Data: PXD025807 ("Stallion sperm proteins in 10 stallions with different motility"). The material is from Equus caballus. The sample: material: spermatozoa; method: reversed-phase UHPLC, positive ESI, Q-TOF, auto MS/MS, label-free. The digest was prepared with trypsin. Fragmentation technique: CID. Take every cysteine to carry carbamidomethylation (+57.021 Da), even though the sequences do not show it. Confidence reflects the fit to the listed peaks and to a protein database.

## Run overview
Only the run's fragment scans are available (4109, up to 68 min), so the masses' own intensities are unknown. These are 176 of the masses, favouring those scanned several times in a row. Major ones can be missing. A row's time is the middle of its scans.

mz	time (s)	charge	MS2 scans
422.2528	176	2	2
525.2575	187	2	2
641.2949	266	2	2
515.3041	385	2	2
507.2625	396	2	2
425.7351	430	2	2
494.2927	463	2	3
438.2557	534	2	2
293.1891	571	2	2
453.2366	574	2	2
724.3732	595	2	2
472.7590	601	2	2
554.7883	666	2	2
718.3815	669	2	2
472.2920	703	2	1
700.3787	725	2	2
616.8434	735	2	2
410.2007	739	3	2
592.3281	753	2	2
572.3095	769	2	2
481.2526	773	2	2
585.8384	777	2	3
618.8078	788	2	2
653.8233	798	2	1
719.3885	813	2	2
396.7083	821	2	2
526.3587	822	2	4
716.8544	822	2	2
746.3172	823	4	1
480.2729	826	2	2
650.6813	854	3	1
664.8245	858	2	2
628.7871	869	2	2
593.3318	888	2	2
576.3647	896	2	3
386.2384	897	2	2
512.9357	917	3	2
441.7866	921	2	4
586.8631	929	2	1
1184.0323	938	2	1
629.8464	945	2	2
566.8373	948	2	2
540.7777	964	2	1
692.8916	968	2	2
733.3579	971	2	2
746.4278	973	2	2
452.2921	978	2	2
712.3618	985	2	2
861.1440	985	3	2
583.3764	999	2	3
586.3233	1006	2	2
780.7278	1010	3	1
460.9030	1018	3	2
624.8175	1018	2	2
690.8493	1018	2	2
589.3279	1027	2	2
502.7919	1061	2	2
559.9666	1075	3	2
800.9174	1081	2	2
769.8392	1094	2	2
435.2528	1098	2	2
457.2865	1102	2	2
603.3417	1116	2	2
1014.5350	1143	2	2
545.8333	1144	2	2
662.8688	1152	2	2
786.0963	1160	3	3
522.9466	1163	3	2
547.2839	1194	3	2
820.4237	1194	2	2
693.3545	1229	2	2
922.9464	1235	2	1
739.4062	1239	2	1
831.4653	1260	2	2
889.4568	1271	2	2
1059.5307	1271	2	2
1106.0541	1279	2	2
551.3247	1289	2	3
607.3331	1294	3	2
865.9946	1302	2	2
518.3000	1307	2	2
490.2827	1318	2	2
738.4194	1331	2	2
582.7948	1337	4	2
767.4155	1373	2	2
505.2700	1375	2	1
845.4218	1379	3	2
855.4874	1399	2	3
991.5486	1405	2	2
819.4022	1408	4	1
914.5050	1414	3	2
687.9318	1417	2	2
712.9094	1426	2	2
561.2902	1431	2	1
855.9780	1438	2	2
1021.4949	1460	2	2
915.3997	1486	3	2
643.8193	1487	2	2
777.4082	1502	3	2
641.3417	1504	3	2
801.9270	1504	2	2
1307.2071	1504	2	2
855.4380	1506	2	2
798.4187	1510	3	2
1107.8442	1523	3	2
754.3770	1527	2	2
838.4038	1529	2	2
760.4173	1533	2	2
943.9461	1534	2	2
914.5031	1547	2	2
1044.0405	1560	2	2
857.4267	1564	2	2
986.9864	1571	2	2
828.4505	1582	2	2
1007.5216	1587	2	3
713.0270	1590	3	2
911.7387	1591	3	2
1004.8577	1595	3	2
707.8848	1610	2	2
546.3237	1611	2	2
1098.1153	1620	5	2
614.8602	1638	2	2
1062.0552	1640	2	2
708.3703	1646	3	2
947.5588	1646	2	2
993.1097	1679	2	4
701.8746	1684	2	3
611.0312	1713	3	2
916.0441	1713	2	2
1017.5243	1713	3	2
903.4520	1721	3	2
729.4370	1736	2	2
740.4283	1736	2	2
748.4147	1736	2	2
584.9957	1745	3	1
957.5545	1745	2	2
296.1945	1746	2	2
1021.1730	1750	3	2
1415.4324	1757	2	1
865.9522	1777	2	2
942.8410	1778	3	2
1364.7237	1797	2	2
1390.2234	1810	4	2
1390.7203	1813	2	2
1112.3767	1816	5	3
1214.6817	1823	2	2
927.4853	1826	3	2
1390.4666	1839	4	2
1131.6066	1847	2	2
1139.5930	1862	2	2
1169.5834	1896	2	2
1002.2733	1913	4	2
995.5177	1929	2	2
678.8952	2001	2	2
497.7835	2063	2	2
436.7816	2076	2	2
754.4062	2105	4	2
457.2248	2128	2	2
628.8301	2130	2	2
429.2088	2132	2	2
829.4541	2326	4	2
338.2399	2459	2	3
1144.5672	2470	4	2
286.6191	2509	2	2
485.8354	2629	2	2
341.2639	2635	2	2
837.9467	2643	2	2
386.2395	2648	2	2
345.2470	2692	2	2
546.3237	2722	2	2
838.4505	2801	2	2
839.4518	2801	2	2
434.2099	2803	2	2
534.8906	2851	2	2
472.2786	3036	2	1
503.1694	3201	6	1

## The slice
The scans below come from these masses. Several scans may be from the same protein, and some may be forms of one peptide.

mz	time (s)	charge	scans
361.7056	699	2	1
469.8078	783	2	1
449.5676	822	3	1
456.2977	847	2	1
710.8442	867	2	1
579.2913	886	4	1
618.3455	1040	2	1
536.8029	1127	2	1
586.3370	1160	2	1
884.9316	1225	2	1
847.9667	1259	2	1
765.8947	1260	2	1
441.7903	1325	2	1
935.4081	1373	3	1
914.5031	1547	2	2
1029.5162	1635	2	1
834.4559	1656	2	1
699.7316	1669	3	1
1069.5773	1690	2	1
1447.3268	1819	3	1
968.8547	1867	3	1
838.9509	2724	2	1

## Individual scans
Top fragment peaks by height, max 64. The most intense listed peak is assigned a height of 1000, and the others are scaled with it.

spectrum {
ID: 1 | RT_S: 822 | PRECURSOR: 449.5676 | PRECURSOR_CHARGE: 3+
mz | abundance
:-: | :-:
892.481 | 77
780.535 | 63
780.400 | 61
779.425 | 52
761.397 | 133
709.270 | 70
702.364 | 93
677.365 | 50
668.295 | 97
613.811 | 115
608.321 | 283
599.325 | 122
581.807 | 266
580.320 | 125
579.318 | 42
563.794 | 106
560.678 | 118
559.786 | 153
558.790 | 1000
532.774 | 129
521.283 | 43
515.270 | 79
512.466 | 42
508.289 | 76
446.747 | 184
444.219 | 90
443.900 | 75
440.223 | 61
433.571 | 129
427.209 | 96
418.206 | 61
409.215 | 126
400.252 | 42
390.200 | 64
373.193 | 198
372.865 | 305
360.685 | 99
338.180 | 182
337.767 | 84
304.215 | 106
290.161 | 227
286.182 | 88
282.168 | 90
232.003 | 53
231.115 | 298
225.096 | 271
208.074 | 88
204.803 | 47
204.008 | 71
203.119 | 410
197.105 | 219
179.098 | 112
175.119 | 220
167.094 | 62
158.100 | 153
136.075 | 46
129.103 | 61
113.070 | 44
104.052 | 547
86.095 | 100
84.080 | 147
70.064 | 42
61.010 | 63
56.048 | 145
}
Candidates, best first:
1. MVSHLAEEFKR [almost certain, 99%]
Annotation: {"Imm-K-NH3": 84.080, "Imm-L/I": 86.095, "Imm-M": 104.052, "y1": 175.119, "a2": 203.119, "SH internal": 225.096, "b2": 231.115, "y2-NH3": 286.182, "y4^2": 290.161, "SHL internal": 338.180, "y6^2": 390.200, "SHLA internal": 409.215, "prec-NH3^3": 443.900, "y7^2": 446.747, "y8^2": 515.270, "y9^2": 558.790, "y4": 579.318, "y10-H2O^2": 599.325, "y10^2": 608.321, "y6-H2O": 761.397, "y7": 892.481}

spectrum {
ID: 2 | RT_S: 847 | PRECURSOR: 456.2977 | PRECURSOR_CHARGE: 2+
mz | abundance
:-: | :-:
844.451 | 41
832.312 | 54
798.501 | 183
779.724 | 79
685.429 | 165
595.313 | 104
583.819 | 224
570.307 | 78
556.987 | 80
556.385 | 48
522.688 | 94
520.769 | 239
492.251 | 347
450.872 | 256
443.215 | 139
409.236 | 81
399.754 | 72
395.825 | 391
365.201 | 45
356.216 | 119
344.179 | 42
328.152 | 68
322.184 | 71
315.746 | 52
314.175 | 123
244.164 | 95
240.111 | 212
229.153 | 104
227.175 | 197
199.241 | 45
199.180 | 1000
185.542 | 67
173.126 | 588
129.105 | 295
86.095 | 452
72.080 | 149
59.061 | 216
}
Candidates, best first:
1. LLELAKPK [highly likely, 95%]
Annotation: {"Imm-L/I": 86.095, "a2": 199.180, "b2": 227.175, "y2": 244.164, "b3": 356.216, "y7^2": 399.754, "y5": 556.385, "y6": 685.429, "y7": 798.501}

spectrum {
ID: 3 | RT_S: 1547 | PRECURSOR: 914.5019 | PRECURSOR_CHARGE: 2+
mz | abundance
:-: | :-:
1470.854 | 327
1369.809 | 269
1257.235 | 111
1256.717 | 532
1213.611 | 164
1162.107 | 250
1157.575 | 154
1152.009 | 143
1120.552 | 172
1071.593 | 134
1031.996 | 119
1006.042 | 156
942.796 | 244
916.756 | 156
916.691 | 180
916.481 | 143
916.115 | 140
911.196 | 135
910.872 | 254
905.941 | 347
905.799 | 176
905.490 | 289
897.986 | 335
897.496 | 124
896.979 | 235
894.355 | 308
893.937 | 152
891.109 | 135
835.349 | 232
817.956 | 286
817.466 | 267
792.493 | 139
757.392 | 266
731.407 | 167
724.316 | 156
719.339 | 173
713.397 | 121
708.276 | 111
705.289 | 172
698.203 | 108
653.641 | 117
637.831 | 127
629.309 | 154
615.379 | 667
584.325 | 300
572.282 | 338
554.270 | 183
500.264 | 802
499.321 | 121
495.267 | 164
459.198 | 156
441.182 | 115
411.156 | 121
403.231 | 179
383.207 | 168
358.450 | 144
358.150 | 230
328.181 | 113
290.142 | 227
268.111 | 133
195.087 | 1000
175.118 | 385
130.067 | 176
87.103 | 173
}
Candidates, best first:
1. GHYTIGKEIVDLVLDR [almost certain, 99%]
Annotation: {"y1": 175.118, "b2": 195.087, "y2": 290.142, "b3": 358.150, "y3": 403.231, "b4-H2O": 441.182, "b4": 459.198, "b9^2": 500.264, "b5-H2O": 554.270, "b5": 572.282, "y5": 615.379, "b6": 629.309, "b13^2": 713.397, "b7": 757.392, "y14^2": 817.466, "prec-H2O^2": 905.490, "y9": 1071.593, "b11": 1213.611, "y11": 1256.717, "y12": 1369.809, "y13": 1470.854}

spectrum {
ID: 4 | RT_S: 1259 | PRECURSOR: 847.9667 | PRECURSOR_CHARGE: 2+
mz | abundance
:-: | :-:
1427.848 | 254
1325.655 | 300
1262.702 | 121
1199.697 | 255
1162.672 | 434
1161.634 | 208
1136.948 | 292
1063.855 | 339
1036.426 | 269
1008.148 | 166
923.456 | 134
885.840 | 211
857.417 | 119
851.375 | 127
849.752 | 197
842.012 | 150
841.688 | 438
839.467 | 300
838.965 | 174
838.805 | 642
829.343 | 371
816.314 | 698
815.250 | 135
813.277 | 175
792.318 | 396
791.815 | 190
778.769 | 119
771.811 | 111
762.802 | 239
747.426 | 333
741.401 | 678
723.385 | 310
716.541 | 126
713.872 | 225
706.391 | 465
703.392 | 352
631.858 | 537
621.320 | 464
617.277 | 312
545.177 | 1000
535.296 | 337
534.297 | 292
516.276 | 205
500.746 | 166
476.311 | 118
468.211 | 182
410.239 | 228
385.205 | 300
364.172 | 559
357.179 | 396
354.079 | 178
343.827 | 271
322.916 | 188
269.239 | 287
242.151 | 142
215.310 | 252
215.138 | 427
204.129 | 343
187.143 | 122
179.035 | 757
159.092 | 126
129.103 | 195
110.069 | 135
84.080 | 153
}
Candidates, best first:
1. TLAFTSVDLTNKVTGK [highly likely, 90%]
Annotation: {"Imm-K-NH3": 84.080, "y1-H2O": 129.103, "a2": 187.143, "y2": 204.129, "b2": 215.138, "b5-H2O": 516.276, "b5": 534.297, "b6": 621.320, "y12^2": 631.858, "y7": 747.426, "prec-H2O^2": 838.965, "prec-NH3^2": 839.467, "y11": 1161.634, "y12": 1262.702}

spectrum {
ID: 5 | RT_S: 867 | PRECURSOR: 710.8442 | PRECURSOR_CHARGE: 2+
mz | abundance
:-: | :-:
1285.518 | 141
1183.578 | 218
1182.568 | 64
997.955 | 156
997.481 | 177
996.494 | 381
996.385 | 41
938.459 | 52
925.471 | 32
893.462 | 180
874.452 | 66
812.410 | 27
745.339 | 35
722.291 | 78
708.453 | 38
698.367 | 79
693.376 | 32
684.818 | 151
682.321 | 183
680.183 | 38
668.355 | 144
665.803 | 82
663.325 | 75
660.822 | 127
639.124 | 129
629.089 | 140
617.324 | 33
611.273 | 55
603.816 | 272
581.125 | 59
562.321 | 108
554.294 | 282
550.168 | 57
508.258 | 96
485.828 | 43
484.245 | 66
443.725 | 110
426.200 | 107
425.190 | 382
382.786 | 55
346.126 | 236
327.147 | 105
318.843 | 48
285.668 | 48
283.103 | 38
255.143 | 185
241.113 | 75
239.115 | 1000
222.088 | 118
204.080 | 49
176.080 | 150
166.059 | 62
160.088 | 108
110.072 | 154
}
Candidates, best first:
1. THWPSNTIYSSK [highly likely, 90%]
Annotation: {"Imm-H": 110.072, "b2": 239.115, "b3": 425.190, "y6": 698.367, "y7": 812.410, "y9": 996.494, "y10": 1182.568}

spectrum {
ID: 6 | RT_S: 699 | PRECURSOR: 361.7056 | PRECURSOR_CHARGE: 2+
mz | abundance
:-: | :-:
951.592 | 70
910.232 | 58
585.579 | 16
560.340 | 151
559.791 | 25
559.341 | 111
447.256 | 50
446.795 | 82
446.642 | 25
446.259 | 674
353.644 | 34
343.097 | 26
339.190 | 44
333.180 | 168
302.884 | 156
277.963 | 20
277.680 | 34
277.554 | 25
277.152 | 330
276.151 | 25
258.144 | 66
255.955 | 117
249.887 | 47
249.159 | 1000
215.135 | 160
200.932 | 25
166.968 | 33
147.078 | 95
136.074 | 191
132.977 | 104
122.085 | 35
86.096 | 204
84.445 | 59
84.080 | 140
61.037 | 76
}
Candidates, best first:
1. GLYLASV [about even, 60%]
Annotation: {"Imm-L/I": 86.096, "Imm-Y": 136.074, "y3-H2O": 258.144, "y3": 276.151, "b4": 447.256}

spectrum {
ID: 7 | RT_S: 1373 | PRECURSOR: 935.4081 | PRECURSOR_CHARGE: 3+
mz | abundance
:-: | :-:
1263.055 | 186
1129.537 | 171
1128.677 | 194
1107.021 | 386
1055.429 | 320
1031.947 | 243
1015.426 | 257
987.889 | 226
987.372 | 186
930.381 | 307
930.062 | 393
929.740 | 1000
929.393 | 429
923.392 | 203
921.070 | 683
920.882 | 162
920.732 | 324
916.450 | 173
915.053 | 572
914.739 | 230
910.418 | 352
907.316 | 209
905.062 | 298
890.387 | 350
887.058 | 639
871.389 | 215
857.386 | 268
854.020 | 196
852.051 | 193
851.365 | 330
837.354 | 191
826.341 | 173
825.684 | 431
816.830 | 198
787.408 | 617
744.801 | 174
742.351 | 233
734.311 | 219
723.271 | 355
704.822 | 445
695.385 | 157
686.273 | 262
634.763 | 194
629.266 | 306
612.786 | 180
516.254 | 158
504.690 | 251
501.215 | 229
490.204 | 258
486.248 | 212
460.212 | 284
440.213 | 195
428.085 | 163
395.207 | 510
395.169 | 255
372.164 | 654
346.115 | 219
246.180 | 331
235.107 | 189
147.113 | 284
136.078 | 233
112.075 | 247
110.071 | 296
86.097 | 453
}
Candidates, best first:
1. AYHEQLSVAEITNACFEPANQM(+15.99)VK and a calcium ion in place of two protons (+37.947 Da), position not fixed by the fragments [less likely, 30%]
Annotation: {"Imm-L/I": 86.097, "Imm-H": 110.071, "Imm-Y": 136.078, "y1": 147.113, "b2": 235.107, "y2": 246.180, "NAC internal": 346.115, "b3": 372.164, "HEQ internal": 395.169, "b4": 501.215, "b5": 629.266, "y12-NH3^2": 723.271, "b6": 742.351, "y22^3": 857.386, "prec-NH3^3": 929.740, "y16-NH3^2": 930.381, "y18^2": 1031.947}

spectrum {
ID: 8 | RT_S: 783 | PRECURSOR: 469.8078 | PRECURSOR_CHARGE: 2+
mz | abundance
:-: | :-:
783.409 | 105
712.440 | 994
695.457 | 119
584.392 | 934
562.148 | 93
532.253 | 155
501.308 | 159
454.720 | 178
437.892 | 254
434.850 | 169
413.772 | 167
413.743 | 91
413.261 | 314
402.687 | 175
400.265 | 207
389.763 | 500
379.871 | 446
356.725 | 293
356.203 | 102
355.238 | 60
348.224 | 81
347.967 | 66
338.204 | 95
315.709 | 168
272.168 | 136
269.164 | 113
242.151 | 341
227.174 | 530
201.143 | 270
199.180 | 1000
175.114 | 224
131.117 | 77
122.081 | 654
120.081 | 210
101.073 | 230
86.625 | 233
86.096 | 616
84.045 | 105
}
Candidates, best first:
1. ILQLAKPR [almost certain, 98%]
Annotation: {"Imm-Q-NH3": 84.045, "Imm-L/I": 86.096, "a2": 199.180, "b2": 227.174, "LQ internal": 242.151, "y2": 272.168, "b3-NH3": 338.204, "b3": 355.238, "y6^2": 356.725, "y3": 400.265, "y7^2": 413.261, "y5": 584.392, "y6": 712.440}

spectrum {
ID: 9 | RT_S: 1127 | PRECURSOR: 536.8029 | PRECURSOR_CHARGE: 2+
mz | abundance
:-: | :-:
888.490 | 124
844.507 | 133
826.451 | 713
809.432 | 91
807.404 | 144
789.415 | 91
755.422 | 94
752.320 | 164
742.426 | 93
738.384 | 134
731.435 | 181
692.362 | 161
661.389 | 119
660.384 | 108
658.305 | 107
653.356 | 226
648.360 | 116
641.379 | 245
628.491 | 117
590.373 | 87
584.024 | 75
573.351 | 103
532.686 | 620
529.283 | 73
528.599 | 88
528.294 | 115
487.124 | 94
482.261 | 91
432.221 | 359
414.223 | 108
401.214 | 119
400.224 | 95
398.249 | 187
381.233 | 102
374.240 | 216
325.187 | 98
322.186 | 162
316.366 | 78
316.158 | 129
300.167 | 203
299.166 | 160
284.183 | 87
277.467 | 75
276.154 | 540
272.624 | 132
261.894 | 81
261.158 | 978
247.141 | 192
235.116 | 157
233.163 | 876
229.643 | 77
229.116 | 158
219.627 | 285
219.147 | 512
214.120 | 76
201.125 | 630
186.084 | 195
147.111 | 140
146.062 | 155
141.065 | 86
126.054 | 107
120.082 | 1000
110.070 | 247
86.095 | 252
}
Candidates, best first:
1. FVANIFPHK [almost certain, 99%]
Annotation: {"Imm-L/I": 86.095, "Imm-H": 110.070, "Imm-F": 120.082, "y1": 147.111, "a2": 219.147, "b2": 247.141, "b3-H2O": 300.167, "b4": 432.221, "y4": 528.294, "y5": 641.379, "b6": 692.362, "y6-NH3": 738.384, "y6": 755.422, "b7": 789.415, "y7-NH3": 809.432, "y7": 826.451}

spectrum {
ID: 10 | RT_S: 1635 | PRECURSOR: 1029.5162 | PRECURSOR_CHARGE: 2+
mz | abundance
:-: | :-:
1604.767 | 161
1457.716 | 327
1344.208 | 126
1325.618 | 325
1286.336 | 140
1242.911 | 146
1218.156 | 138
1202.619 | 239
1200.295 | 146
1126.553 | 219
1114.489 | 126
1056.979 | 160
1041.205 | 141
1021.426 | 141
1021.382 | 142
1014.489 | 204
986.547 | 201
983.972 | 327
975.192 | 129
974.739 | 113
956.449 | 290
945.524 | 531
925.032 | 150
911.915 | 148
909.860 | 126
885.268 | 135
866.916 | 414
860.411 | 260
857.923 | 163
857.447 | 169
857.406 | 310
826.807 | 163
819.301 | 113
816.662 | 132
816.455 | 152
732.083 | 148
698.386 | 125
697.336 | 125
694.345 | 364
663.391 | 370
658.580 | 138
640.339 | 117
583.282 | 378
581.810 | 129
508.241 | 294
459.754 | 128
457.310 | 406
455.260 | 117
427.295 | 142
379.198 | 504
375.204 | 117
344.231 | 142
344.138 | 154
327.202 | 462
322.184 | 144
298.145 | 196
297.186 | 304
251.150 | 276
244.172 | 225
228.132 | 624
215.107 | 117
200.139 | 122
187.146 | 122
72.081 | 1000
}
Candidates, best first:
1. NLVQFLTQEQYSVEMTK [almost certain, 99%]
Annotation: {"Imm-V": 72.081, "a2": 200.139, "b2": 228.132, "b3": 327.202, "VQF internal": 375.204, "y3": 379.198, "b4": 455.260, "y4": 508.241, "y6": 694.345, "b6-NH3": 698.386, "b7": 816.455, "y7": 857.406, "y9": 1114.489, "y11-H2O": 1325.618}

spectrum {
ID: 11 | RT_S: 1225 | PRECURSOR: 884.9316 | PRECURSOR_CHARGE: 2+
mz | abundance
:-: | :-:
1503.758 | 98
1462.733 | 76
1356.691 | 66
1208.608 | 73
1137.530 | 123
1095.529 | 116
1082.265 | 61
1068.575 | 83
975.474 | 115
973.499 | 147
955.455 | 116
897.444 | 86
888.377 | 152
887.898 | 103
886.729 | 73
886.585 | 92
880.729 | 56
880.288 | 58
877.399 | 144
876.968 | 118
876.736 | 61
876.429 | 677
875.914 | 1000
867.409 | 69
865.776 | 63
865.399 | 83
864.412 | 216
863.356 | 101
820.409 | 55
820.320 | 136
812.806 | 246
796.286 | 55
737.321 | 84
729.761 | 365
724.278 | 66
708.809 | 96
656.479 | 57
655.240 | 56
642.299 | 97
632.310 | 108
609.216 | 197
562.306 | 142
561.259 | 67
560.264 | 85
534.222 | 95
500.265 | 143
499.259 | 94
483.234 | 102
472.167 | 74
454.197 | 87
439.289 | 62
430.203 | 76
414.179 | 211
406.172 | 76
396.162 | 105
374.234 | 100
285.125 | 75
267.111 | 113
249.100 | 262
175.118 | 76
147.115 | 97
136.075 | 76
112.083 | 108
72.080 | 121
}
Candidates, best first:
1. EHFFLQATYEEVQK [almost certain, 99%]
Annotation: {"Imm-V": 72.080, "Imm-Y": 136.075, "y1": 147.115, "b2-H2O": 249.100, "b2": 267.111, "y3": 374.234, "b3-H2O": 396.162, "b3": 414.179, "b9-H2O^2": 560.264, "y13^2": 820.409, "prec-H2O^2": 875.914, "prec-NH3^2": 876.429, "y9": 1095.529, "b9": 1137.530, "y10": 1208.608}

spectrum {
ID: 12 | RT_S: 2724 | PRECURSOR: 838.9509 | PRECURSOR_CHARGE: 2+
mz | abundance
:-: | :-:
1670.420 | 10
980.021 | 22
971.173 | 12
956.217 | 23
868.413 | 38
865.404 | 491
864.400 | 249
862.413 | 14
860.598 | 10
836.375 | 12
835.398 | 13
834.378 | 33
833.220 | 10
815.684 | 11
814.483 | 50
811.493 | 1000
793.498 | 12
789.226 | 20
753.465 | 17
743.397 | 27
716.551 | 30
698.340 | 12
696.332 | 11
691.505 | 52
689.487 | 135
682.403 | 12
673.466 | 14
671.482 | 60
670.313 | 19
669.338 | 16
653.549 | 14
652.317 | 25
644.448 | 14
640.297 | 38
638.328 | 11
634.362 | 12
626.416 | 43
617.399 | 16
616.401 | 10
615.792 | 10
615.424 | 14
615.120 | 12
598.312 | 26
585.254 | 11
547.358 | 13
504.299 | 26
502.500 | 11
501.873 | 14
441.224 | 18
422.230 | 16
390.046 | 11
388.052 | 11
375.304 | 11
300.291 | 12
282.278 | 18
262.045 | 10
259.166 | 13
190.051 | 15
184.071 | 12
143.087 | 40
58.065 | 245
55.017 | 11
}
Candidates, best first: unknown

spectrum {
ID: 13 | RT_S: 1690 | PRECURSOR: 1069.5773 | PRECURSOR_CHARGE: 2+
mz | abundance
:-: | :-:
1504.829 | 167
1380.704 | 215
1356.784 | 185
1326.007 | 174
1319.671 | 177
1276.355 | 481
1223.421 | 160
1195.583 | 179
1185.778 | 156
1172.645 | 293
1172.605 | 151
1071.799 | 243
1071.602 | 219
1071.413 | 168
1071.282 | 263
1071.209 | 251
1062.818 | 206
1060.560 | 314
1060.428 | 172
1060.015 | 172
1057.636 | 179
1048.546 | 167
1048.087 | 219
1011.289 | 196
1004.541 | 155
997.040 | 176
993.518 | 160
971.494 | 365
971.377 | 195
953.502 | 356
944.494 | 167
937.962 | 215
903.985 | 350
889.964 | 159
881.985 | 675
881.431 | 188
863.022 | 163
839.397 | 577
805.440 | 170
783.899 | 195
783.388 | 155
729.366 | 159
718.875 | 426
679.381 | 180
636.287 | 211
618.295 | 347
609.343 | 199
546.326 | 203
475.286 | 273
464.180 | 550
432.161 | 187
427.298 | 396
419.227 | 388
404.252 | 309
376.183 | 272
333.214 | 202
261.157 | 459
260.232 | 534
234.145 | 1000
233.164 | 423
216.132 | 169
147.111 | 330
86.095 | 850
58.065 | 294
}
Candidates, best first:
1. LFDATSFGKDLLAGGVAAAVSK [almost certain, 99%]
Annotation: {"Imm-L/I": 86.095, "y1": 147.111, "y2-H2O": 216.132, "a2": 233.164, "y2": 234.145, "b2": 261.157, "y3": 333.214, "b3": 376.183, "y4": 404.252, "y5": 475.286, "y6": 546.326, "b14^2": 718.875, "b8": 839.397, "y19^2": 881.985, "b20-NH3^2": 944.494, "y21-NH3^2": 1004.541, "prec-H2O^2": 1060.560, "b11": 1195.583, "y15": 1356.784}

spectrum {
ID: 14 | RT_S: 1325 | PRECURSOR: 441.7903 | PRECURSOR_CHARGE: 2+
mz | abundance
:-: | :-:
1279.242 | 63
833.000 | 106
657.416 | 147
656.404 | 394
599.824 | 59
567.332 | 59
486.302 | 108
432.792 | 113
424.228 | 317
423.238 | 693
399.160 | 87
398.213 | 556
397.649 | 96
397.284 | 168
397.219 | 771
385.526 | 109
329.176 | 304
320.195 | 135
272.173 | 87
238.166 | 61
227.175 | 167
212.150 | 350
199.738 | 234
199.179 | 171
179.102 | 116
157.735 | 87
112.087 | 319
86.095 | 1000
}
Candidates, best first:
1. LIGITLPR [highly likely, 90%]
Annotation: {"Imm-L/I": 86.095, "Imm-R-NH3": 112.087, "a2": 199.179, "b2": 227.175, "y2": 272.173, "y6-NH3^2": 320.195, "b4": 397.284, "prec-H2O^2": 432.792, "y4": 486.302, "y6": 656.404}

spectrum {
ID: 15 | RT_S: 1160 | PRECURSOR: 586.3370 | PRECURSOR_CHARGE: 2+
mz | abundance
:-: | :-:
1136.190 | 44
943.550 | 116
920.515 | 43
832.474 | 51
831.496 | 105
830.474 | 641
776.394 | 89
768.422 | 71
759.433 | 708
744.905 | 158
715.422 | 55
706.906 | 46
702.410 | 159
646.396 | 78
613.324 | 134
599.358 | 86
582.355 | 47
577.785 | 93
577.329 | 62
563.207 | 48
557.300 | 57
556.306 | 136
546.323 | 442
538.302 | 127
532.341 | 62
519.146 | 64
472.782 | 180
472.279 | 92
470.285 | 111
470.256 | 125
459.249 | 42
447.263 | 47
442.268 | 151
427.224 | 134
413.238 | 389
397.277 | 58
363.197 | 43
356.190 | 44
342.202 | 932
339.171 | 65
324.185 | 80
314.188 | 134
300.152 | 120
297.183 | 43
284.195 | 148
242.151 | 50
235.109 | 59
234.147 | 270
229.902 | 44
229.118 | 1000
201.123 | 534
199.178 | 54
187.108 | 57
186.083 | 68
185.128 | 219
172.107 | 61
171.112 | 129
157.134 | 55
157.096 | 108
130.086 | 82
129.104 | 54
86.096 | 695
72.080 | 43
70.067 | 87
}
Candidates, best first:
1. DLLAGGVAAAVSK [almost certain, 99%]
Annotation: {"Imm-V": 72.080, "Imm-L/I": 86.096, "y1-NH3": 130.086, "GV internal": 157.096, "LA-CO internal": 157.134, "VA internal": 171.112, "LA internal": 185.128, "VS internal": 187.108, "a2": 201.123, "b2": 229.118, "y2": 234.147, "LAG internal": 242.151, "b3": 342.202, "b4": 413.238, "a5": 442.268, "b5": 470.256, "y11^2": 472.279, "y6": 546.323, "prec-H2O^2": 577.329, "y8": 702.410, "y9": 759.433, "b9": 768.422, "y10": 830.474, "b11-H2O": 920.515, "y11": 943.550}

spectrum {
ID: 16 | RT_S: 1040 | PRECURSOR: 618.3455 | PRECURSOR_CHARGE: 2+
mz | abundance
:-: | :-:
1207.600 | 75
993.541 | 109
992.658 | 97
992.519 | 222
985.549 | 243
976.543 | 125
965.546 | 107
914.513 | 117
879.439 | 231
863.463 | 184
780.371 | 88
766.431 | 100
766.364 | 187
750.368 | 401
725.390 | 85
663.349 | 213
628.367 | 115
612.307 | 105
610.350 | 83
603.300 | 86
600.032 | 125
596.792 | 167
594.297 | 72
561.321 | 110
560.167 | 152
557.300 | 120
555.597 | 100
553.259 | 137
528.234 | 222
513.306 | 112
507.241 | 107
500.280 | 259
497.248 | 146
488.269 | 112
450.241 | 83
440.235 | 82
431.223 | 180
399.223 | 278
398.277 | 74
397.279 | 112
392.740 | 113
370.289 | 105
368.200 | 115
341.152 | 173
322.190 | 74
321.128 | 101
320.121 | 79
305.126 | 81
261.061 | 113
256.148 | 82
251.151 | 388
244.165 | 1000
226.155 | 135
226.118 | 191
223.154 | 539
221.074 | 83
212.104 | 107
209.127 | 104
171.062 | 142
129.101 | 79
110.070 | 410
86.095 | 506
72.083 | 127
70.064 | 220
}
Candidates, best first:
1. HLAACVNLIPK [almost certain, 99%]
Annotation: {"Imm-P": 70.064, "Imm-V": 72.083, "Imm-L/I": 86.095, "Imm-H": 110.070, "y1-H2O": 129.101, "a2": 223.154, "y2-H2O": 226.155, "y2": 244.165, "b2": 251.151, "b3": 322.190, "b8-H2O^2": 431.223, "b8^2": 440.235, "b5": 553.259, "b7": 766.364, "b8": 879.439, "y8": 914.513, "y9": 985.549, "b9": 992.519}

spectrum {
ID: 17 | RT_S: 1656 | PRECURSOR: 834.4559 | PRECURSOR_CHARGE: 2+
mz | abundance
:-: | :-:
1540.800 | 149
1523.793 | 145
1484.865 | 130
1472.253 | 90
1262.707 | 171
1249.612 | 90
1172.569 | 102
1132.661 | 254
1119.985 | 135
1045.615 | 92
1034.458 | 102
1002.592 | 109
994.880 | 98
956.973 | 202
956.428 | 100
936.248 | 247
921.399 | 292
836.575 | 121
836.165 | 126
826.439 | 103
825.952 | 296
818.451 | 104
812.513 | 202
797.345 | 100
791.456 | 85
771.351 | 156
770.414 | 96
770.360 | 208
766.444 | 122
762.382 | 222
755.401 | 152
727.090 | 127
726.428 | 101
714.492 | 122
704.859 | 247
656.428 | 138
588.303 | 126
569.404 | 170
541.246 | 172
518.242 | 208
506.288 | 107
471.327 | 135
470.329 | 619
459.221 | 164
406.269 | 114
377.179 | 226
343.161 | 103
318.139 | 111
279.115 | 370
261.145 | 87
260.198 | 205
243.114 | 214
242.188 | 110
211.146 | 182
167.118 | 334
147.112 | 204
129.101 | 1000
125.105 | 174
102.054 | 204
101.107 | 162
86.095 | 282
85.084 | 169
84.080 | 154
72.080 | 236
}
Candidates, best first:
1. KMFESFIESVPLLK [almost certain, 99%]
Annotation: {"Imm-V": 72.080, "Imm-K-NH3": 84.080, "Imm-L/I": 86.095, "a1": 101.107, "Imm-E": 102.054, "y1-H2O": 129.101, "y1": 147.112, "b2-NH3": 243.114, "y2": 260.198, "y4": 470.329, "b4-H2O": 518.242, "b9-H2O^2": 541.246, "y5": 569.404, "y6": 656.428, "b12^2": 704.859, "b6": 770.360, "y13^2": 770.414, "prec-NH3^2": 825.952, "y9": 1045.615, "y10": 1132.661}

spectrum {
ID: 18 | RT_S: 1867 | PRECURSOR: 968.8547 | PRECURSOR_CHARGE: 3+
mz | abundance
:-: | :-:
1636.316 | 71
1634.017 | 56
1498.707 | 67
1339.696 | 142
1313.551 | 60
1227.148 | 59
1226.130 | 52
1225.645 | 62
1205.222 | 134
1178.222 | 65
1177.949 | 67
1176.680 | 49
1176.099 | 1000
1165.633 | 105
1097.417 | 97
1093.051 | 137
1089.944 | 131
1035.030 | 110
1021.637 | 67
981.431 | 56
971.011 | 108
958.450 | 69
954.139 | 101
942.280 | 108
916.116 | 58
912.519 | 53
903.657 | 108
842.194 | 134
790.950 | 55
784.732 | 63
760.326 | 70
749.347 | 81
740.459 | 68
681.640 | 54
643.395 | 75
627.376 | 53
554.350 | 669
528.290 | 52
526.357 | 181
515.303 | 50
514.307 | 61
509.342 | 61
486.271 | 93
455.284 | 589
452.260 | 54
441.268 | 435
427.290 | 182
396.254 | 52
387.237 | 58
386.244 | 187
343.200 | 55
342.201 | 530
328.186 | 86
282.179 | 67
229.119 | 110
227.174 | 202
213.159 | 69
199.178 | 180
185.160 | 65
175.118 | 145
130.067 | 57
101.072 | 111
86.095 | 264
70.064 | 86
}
Candidates, best first:
1. IIDLVPWEDGSTHVYASPAILLPIER [highly likely, 90%]
Annotation: {"Imm-P": 70.064, "Imm-L/I": 86.095, "y1": 175.118, "a2": 199.178, "LV internal": 213.159, "b2": 227.174, "ID internal": 229.119, "PAI internal": 282.179, "DLV internal": 328.186, "b3": 342.201, "a4": 427.290, "IDLV internal": 441.268, "b4": 455.284, "y4": 514.307, "a5": 526.357, "b5": 554.350, "y5": 627.376, "y6": 740.459, "y17^2": 912.519, "y9": 1021.637, "y21^2": 1176.099, "y22^2": 1225.645, "y24^2": 1339.696}

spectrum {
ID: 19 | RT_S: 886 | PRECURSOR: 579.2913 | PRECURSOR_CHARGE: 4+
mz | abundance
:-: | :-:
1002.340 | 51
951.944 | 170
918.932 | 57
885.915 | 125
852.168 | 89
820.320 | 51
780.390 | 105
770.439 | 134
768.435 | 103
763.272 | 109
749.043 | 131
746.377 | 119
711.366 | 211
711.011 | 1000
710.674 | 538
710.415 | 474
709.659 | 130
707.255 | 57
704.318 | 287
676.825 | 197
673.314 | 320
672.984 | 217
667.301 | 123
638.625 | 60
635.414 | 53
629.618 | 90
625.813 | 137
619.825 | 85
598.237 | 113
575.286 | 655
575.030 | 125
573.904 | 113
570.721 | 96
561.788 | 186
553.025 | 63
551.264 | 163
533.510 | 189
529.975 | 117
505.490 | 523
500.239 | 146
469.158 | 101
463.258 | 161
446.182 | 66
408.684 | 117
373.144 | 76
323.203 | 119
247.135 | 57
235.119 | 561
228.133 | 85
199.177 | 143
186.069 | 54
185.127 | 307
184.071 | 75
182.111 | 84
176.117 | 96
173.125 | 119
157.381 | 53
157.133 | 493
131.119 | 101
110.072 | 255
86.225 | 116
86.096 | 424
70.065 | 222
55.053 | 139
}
Candidates, best first:
1. ALLNNSHYYHLAHGKDFASR [highly likely, 90%]
Annotation: {"Imm-L/I": 86.096, "Imm-H": 110.072, "a2": 157.133, "b2": 185.127, "prec-NH3^4": 575.030, "y11^2": 619.825, "y17^3": 672.984, "y17^3+i": 673.314, "y18^3": 710.674, "y18^3+i": 711.011, "y7": 780.390, "y15-H2O^2": 885.915, "y16^2": 951.944}

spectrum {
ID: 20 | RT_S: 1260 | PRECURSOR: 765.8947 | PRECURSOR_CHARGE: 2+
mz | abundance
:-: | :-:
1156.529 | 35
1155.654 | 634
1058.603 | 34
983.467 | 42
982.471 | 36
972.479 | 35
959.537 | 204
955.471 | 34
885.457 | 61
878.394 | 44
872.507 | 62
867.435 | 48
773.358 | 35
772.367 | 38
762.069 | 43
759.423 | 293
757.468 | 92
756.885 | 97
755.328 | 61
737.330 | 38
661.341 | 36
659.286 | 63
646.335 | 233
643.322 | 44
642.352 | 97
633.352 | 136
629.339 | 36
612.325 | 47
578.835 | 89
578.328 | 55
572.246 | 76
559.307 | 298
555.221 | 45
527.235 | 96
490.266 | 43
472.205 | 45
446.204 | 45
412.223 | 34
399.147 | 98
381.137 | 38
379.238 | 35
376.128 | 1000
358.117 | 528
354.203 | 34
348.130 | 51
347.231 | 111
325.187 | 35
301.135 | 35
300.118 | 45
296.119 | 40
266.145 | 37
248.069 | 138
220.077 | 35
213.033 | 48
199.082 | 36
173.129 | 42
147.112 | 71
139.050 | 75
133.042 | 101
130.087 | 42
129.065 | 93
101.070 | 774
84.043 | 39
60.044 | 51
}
Candidates, best first:
1. CSQPVSILSPDSLK [almost certain, 99%]
Annotation: {"Imm-S": 60.044, "Imm-Q-NH3": 84.043, "Imm-Q": 101.070, "y1-NH3": 130.087, "a1": 133.042, "y1": 147.112, "a2": 220.077, "b2": 248.069, "SPD internal": 300.118, "QPV internal": 325.187, "y3": 347.231, "a3": 348.130, "b3-H2O": 358.117, "b3": 376.128, "b5-NH3": 555.221, "y5": 559.307, "b5": 572.246, "y11^2": 578.328, "y12-H2O^2": 633.352, "y12^2": 642.352, "y6": 646.335, "b6": 659.286, "b7-NH3": 755.328, "prec-H2O^2": 756.885, "y7": 759.423, "b7": 772.367, "b8-H2O": 867.435, "y8": 872.507, "b8": 885.457, "b9-NH3": 955.471, "y9": 959.537, "b9": 972.479, "y10": 1058.603, "y11": 1155.654}

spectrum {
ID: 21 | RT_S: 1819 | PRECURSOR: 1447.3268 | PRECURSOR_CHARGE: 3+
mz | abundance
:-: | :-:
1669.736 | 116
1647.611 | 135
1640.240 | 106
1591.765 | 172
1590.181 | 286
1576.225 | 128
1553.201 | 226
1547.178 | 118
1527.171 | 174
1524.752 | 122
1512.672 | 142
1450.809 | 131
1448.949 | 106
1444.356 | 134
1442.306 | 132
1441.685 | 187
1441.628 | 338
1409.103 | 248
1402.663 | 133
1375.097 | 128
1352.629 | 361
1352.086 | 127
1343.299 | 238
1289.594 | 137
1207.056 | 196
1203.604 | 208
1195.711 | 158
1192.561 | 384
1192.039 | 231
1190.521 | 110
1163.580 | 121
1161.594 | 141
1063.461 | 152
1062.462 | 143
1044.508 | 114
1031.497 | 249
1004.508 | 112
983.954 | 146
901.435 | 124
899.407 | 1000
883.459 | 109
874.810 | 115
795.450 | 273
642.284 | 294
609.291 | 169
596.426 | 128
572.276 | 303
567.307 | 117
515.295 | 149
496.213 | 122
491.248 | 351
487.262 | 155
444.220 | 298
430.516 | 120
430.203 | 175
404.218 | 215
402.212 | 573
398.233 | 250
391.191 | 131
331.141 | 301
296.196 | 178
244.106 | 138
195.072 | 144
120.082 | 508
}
Candidates, best first:
1. VSGWLQTEFLSFQDGDFPTKICDTDYVQYPNYCAFK [highly likely, 90%]
Annotation: {"Imm-F": 120.082, "a4": 402.212, "b4": 430.203, "SGWL internal": 444.220, "TEFL internal": 491.248, "y7": 899.407, "b8": 901.435, "y8": 1062.462, "y8+i": 1063.461, "b10": 1161.594, "y9": 1190.521, "y19^2": 1192.039, "y10": 1289.594, "y23^2": 1409.103, "prec-NH3^3": 1441.628, "y26^2": 1590.181}

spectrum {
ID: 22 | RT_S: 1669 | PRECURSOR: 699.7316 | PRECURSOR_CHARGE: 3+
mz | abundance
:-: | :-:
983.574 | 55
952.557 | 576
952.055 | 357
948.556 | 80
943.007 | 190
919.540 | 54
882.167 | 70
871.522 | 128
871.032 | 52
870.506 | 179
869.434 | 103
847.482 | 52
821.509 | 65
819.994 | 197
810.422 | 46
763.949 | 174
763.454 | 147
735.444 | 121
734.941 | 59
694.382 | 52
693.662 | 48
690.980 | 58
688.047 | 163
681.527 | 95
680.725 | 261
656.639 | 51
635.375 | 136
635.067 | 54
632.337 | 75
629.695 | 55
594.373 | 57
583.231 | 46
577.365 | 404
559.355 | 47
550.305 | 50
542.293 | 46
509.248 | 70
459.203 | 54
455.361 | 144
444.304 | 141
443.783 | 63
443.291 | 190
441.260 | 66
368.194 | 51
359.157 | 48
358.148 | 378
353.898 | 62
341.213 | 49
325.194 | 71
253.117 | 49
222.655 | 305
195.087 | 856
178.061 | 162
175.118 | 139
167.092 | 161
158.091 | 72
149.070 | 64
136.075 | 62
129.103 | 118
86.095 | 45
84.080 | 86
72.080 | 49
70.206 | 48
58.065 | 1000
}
Compared with scan 3, this peptide measures about 269.18 Da heavier. Recurring here: scan 3's b2, b3, b4 and y1. Moved by the same mass, divided by the ion's charge: that scan's y14^2 to 952.055 (y16^2 here).
Candidates, best first:
1. GHYTIGKEIVDLVLDRIR [highly likely, 90%]
Annotation: {"Imm-V": 72.080, "Imm-K-NH3": 84.080, "Imm-L/I": 86.095, "Imm-Y": 136.075, "y1-NH3": 158.091, "a2": 167.092, "y1": 175.118, "b2": 195.087, "y3^2": 222.655, "b3": 358.148, "y3": 444.304, "b4": 459.203, "y17^3": 680.725, "y12^2": 734.941, "y13^2": 763.454, "y13^2+i": 763.949, "y14^2": 819.994, "y15^2": 870.506, "y16^2": 952.055, "y16^2+i": 952.557}

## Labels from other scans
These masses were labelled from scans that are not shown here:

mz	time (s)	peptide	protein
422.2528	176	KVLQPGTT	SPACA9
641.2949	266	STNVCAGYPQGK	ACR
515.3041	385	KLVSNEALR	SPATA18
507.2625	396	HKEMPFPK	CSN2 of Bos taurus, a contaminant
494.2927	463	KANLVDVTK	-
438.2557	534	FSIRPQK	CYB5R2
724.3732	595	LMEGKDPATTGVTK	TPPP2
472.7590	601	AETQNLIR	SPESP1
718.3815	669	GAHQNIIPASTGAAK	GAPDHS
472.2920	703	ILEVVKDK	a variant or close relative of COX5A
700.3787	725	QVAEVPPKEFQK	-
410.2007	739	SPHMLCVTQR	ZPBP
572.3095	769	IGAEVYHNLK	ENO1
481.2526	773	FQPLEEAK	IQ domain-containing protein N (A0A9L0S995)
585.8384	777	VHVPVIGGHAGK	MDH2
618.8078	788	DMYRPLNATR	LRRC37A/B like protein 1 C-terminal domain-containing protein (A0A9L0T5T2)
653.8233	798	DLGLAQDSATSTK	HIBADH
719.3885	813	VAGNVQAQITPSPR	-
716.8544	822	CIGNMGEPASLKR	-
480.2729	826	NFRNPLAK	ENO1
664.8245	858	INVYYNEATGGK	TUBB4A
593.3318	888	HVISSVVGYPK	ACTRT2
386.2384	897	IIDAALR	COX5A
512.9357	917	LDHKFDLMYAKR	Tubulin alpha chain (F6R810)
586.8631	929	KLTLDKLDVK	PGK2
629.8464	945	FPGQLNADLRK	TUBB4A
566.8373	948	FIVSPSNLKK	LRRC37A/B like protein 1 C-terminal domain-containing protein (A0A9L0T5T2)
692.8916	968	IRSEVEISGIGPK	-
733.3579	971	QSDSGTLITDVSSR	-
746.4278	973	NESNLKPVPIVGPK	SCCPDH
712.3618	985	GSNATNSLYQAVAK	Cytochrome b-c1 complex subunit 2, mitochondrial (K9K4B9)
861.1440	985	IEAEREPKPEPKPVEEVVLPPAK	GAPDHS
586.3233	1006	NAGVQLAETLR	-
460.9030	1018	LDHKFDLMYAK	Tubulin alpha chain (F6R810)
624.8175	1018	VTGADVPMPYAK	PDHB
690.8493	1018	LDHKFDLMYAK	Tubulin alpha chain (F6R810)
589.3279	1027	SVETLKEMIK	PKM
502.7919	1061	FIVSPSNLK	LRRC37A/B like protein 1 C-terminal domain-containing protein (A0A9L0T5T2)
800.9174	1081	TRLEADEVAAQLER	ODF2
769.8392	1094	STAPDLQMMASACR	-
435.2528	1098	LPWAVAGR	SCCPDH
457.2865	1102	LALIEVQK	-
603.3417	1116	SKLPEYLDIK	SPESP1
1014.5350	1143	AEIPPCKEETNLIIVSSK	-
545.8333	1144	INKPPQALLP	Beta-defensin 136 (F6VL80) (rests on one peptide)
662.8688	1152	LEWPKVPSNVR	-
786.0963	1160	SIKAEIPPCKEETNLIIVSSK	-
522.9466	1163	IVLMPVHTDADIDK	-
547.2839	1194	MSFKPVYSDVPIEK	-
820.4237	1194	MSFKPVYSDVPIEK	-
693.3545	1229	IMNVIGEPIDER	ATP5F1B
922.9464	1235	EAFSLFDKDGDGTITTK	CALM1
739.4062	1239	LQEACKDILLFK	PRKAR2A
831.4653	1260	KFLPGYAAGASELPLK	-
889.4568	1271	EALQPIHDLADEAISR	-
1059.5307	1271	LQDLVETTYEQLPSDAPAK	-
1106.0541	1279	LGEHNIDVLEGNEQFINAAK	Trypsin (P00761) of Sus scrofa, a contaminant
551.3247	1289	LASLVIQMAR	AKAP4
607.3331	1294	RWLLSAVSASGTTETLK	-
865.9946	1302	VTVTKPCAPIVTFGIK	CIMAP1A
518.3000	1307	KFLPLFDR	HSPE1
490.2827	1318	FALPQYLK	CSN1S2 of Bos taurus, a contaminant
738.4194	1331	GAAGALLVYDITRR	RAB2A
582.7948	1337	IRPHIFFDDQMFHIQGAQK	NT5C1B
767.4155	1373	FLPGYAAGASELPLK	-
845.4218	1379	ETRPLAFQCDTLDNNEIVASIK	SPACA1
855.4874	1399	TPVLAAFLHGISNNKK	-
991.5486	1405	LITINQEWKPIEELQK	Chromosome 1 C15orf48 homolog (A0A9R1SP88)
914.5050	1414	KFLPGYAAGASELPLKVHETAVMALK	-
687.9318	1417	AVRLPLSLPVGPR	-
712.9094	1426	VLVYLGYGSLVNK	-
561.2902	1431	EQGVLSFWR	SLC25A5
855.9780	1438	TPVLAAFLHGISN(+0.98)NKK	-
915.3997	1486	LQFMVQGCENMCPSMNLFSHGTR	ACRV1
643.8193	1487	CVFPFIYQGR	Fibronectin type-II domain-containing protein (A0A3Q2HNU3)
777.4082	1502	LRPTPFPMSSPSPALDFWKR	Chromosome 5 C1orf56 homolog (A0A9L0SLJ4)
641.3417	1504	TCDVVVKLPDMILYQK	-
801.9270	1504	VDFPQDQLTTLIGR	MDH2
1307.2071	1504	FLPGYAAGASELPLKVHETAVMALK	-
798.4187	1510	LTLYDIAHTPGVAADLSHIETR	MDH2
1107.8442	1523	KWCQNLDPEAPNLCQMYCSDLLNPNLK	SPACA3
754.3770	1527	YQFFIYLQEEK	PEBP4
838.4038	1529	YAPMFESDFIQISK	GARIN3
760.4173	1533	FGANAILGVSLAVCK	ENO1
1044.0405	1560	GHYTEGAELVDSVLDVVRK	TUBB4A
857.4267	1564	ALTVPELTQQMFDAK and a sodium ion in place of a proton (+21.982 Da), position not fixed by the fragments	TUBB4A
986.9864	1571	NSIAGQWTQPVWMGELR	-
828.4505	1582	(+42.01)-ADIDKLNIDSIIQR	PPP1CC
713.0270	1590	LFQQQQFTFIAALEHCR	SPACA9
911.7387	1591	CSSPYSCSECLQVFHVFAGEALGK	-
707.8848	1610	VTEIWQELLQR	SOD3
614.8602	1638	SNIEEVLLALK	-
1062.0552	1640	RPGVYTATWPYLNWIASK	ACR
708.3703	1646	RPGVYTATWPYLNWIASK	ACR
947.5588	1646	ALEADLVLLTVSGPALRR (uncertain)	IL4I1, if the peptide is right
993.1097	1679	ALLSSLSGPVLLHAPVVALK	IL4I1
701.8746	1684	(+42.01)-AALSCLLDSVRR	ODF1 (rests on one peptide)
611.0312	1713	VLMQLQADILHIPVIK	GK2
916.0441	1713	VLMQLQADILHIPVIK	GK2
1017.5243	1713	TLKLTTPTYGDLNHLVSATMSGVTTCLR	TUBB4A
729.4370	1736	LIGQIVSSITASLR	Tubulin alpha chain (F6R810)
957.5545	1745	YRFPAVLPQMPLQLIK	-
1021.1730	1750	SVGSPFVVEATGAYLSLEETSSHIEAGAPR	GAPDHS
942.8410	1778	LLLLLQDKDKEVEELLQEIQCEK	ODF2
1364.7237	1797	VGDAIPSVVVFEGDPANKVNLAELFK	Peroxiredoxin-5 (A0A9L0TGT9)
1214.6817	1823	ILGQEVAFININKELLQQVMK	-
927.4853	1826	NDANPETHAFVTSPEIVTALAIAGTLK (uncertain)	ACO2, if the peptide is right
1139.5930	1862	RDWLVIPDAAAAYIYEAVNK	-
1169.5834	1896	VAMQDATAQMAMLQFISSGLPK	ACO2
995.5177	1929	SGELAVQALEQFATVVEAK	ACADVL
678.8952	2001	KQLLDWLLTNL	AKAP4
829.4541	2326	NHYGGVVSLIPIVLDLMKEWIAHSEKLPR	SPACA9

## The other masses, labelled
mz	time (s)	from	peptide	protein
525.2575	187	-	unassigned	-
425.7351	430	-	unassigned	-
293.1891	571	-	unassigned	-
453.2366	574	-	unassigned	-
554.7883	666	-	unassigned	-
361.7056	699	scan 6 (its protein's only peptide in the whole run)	GLYLASV (uncertain)	SAAL1, if the peptide is right (rests on one peptide)
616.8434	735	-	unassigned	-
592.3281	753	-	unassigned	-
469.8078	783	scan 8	ILQLAKPR	SPMAP2
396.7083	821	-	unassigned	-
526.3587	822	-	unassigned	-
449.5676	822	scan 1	MVSHLAEEFKR	HSPA2
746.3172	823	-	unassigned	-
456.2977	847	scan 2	LLELAKPK	SPMAP2
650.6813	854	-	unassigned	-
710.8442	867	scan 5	THWPSNTIYSSK	CIMIP2A
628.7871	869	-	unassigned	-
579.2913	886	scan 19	ALLNNSHYYHLAHGKDFASR	DLD
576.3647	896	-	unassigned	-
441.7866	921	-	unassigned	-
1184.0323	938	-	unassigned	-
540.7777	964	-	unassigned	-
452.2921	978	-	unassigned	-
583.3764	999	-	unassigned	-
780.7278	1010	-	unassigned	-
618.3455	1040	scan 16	HLAACVNLIPK	Protein CutA (A0A9L0RZQ3)
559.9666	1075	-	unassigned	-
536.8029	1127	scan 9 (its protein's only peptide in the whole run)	FVANIFPHK	PPA2 (rests on one peptide)
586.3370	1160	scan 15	DLLAGGVAAAVSK	SLC25A31
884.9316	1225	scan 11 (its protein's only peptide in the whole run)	EHFFLQATYEEVQK	RNASE9 (rests on one peptide)
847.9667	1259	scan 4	TLAFTSVDLTNKVTGK	ACOT13
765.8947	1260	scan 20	CSQPVSILSPDSLK	ACRBP
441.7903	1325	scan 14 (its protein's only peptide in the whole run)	LIGITLPR	RABL6 (rests on one peptide)
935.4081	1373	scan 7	AYHEQLSVAEITNACFEPANQM(+15.99)VK + a calcium ion in place of two protons (+37.947 Da) (site open) (only a guess)	Tubulin alpha chain (F6R810), if the peptide is right
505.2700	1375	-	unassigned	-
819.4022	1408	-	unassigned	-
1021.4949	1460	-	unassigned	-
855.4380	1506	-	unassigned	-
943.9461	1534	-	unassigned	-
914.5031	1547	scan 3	GHYTIGKEIVDLVLDR	Tubulin alpha chain (F6R810)
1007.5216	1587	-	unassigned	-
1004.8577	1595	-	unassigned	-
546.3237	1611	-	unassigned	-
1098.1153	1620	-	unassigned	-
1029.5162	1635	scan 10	NLVQFLTQEQYSVEMTK	PLCZ1
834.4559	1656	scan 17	KMFESFIESVPLLK	PRKAR2A
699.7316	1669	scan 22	GHYTIGKEIVDLVLDRIR	Tubulin alpha chain (F6R810)
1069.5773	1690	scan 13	LFDATSFGKDLLAGGVAAAVSK	SLC25A31
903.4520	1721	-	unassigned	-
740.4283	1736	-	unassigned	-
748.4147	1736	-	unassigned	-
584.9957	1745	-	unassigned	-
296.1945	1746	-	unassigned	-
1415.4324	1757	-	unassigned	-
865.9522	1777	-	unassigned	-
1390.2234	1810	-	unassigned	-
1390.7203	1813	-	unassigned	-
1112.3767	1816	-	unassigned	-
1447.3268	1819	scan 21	VSGWLQTEFLSFQDGDFPTKICDTDYVQYPNYCAFK	ACRBP
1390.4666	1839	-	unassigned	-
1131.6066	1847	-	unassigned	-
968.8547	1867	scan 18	IIDLVPWEDGSTHVYASPAILLPIER	SPMIP8
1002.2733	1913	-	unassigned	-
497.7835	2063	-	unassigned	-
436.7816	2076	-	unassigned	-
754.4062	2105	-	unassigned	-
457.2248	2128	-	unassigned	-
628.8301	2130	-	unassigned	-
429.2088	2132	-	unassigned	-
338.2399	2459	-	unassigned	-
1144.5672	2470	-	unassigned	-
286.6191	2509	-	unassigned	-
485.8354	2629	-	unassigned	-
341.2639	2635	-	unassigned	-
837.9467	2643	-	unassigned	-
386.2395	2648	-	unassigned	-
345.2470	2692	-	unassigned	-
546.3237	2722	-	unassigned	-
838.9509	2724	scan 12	unassigned	-
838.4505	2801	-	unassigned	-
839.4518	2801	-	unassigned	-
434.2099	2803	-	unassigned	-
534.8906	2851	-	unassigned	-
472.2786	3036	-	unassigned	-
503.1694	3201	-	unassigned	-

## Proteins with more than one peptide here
- Scans 2 and 8: 2 peptides of Sperm microtubule associated protein 2 (SPMAP2, A0A9L0SD37). These scans cover residues 145-152 and 285-292 of its 400 residues.
- Scans 3 and 22: 2 peptides of Tubulin alpha chain (LOC100072403, F6R810). These scans cover residues 106-123 of its 461 residues. Scan 7 may belong here too.
- Scans 13 and 15: 2 peptides of ADP/ATP translocase (SLC25A31, F7DPW3). These scans cover residues 18-39 of its 323 residues.
- Scans 20 and 21: 2 peptides of Acrosin-binding protein (ACRBP, A0A9L0R2I4). These scans cover residues 256-269 and 589-624 of its 676 residues.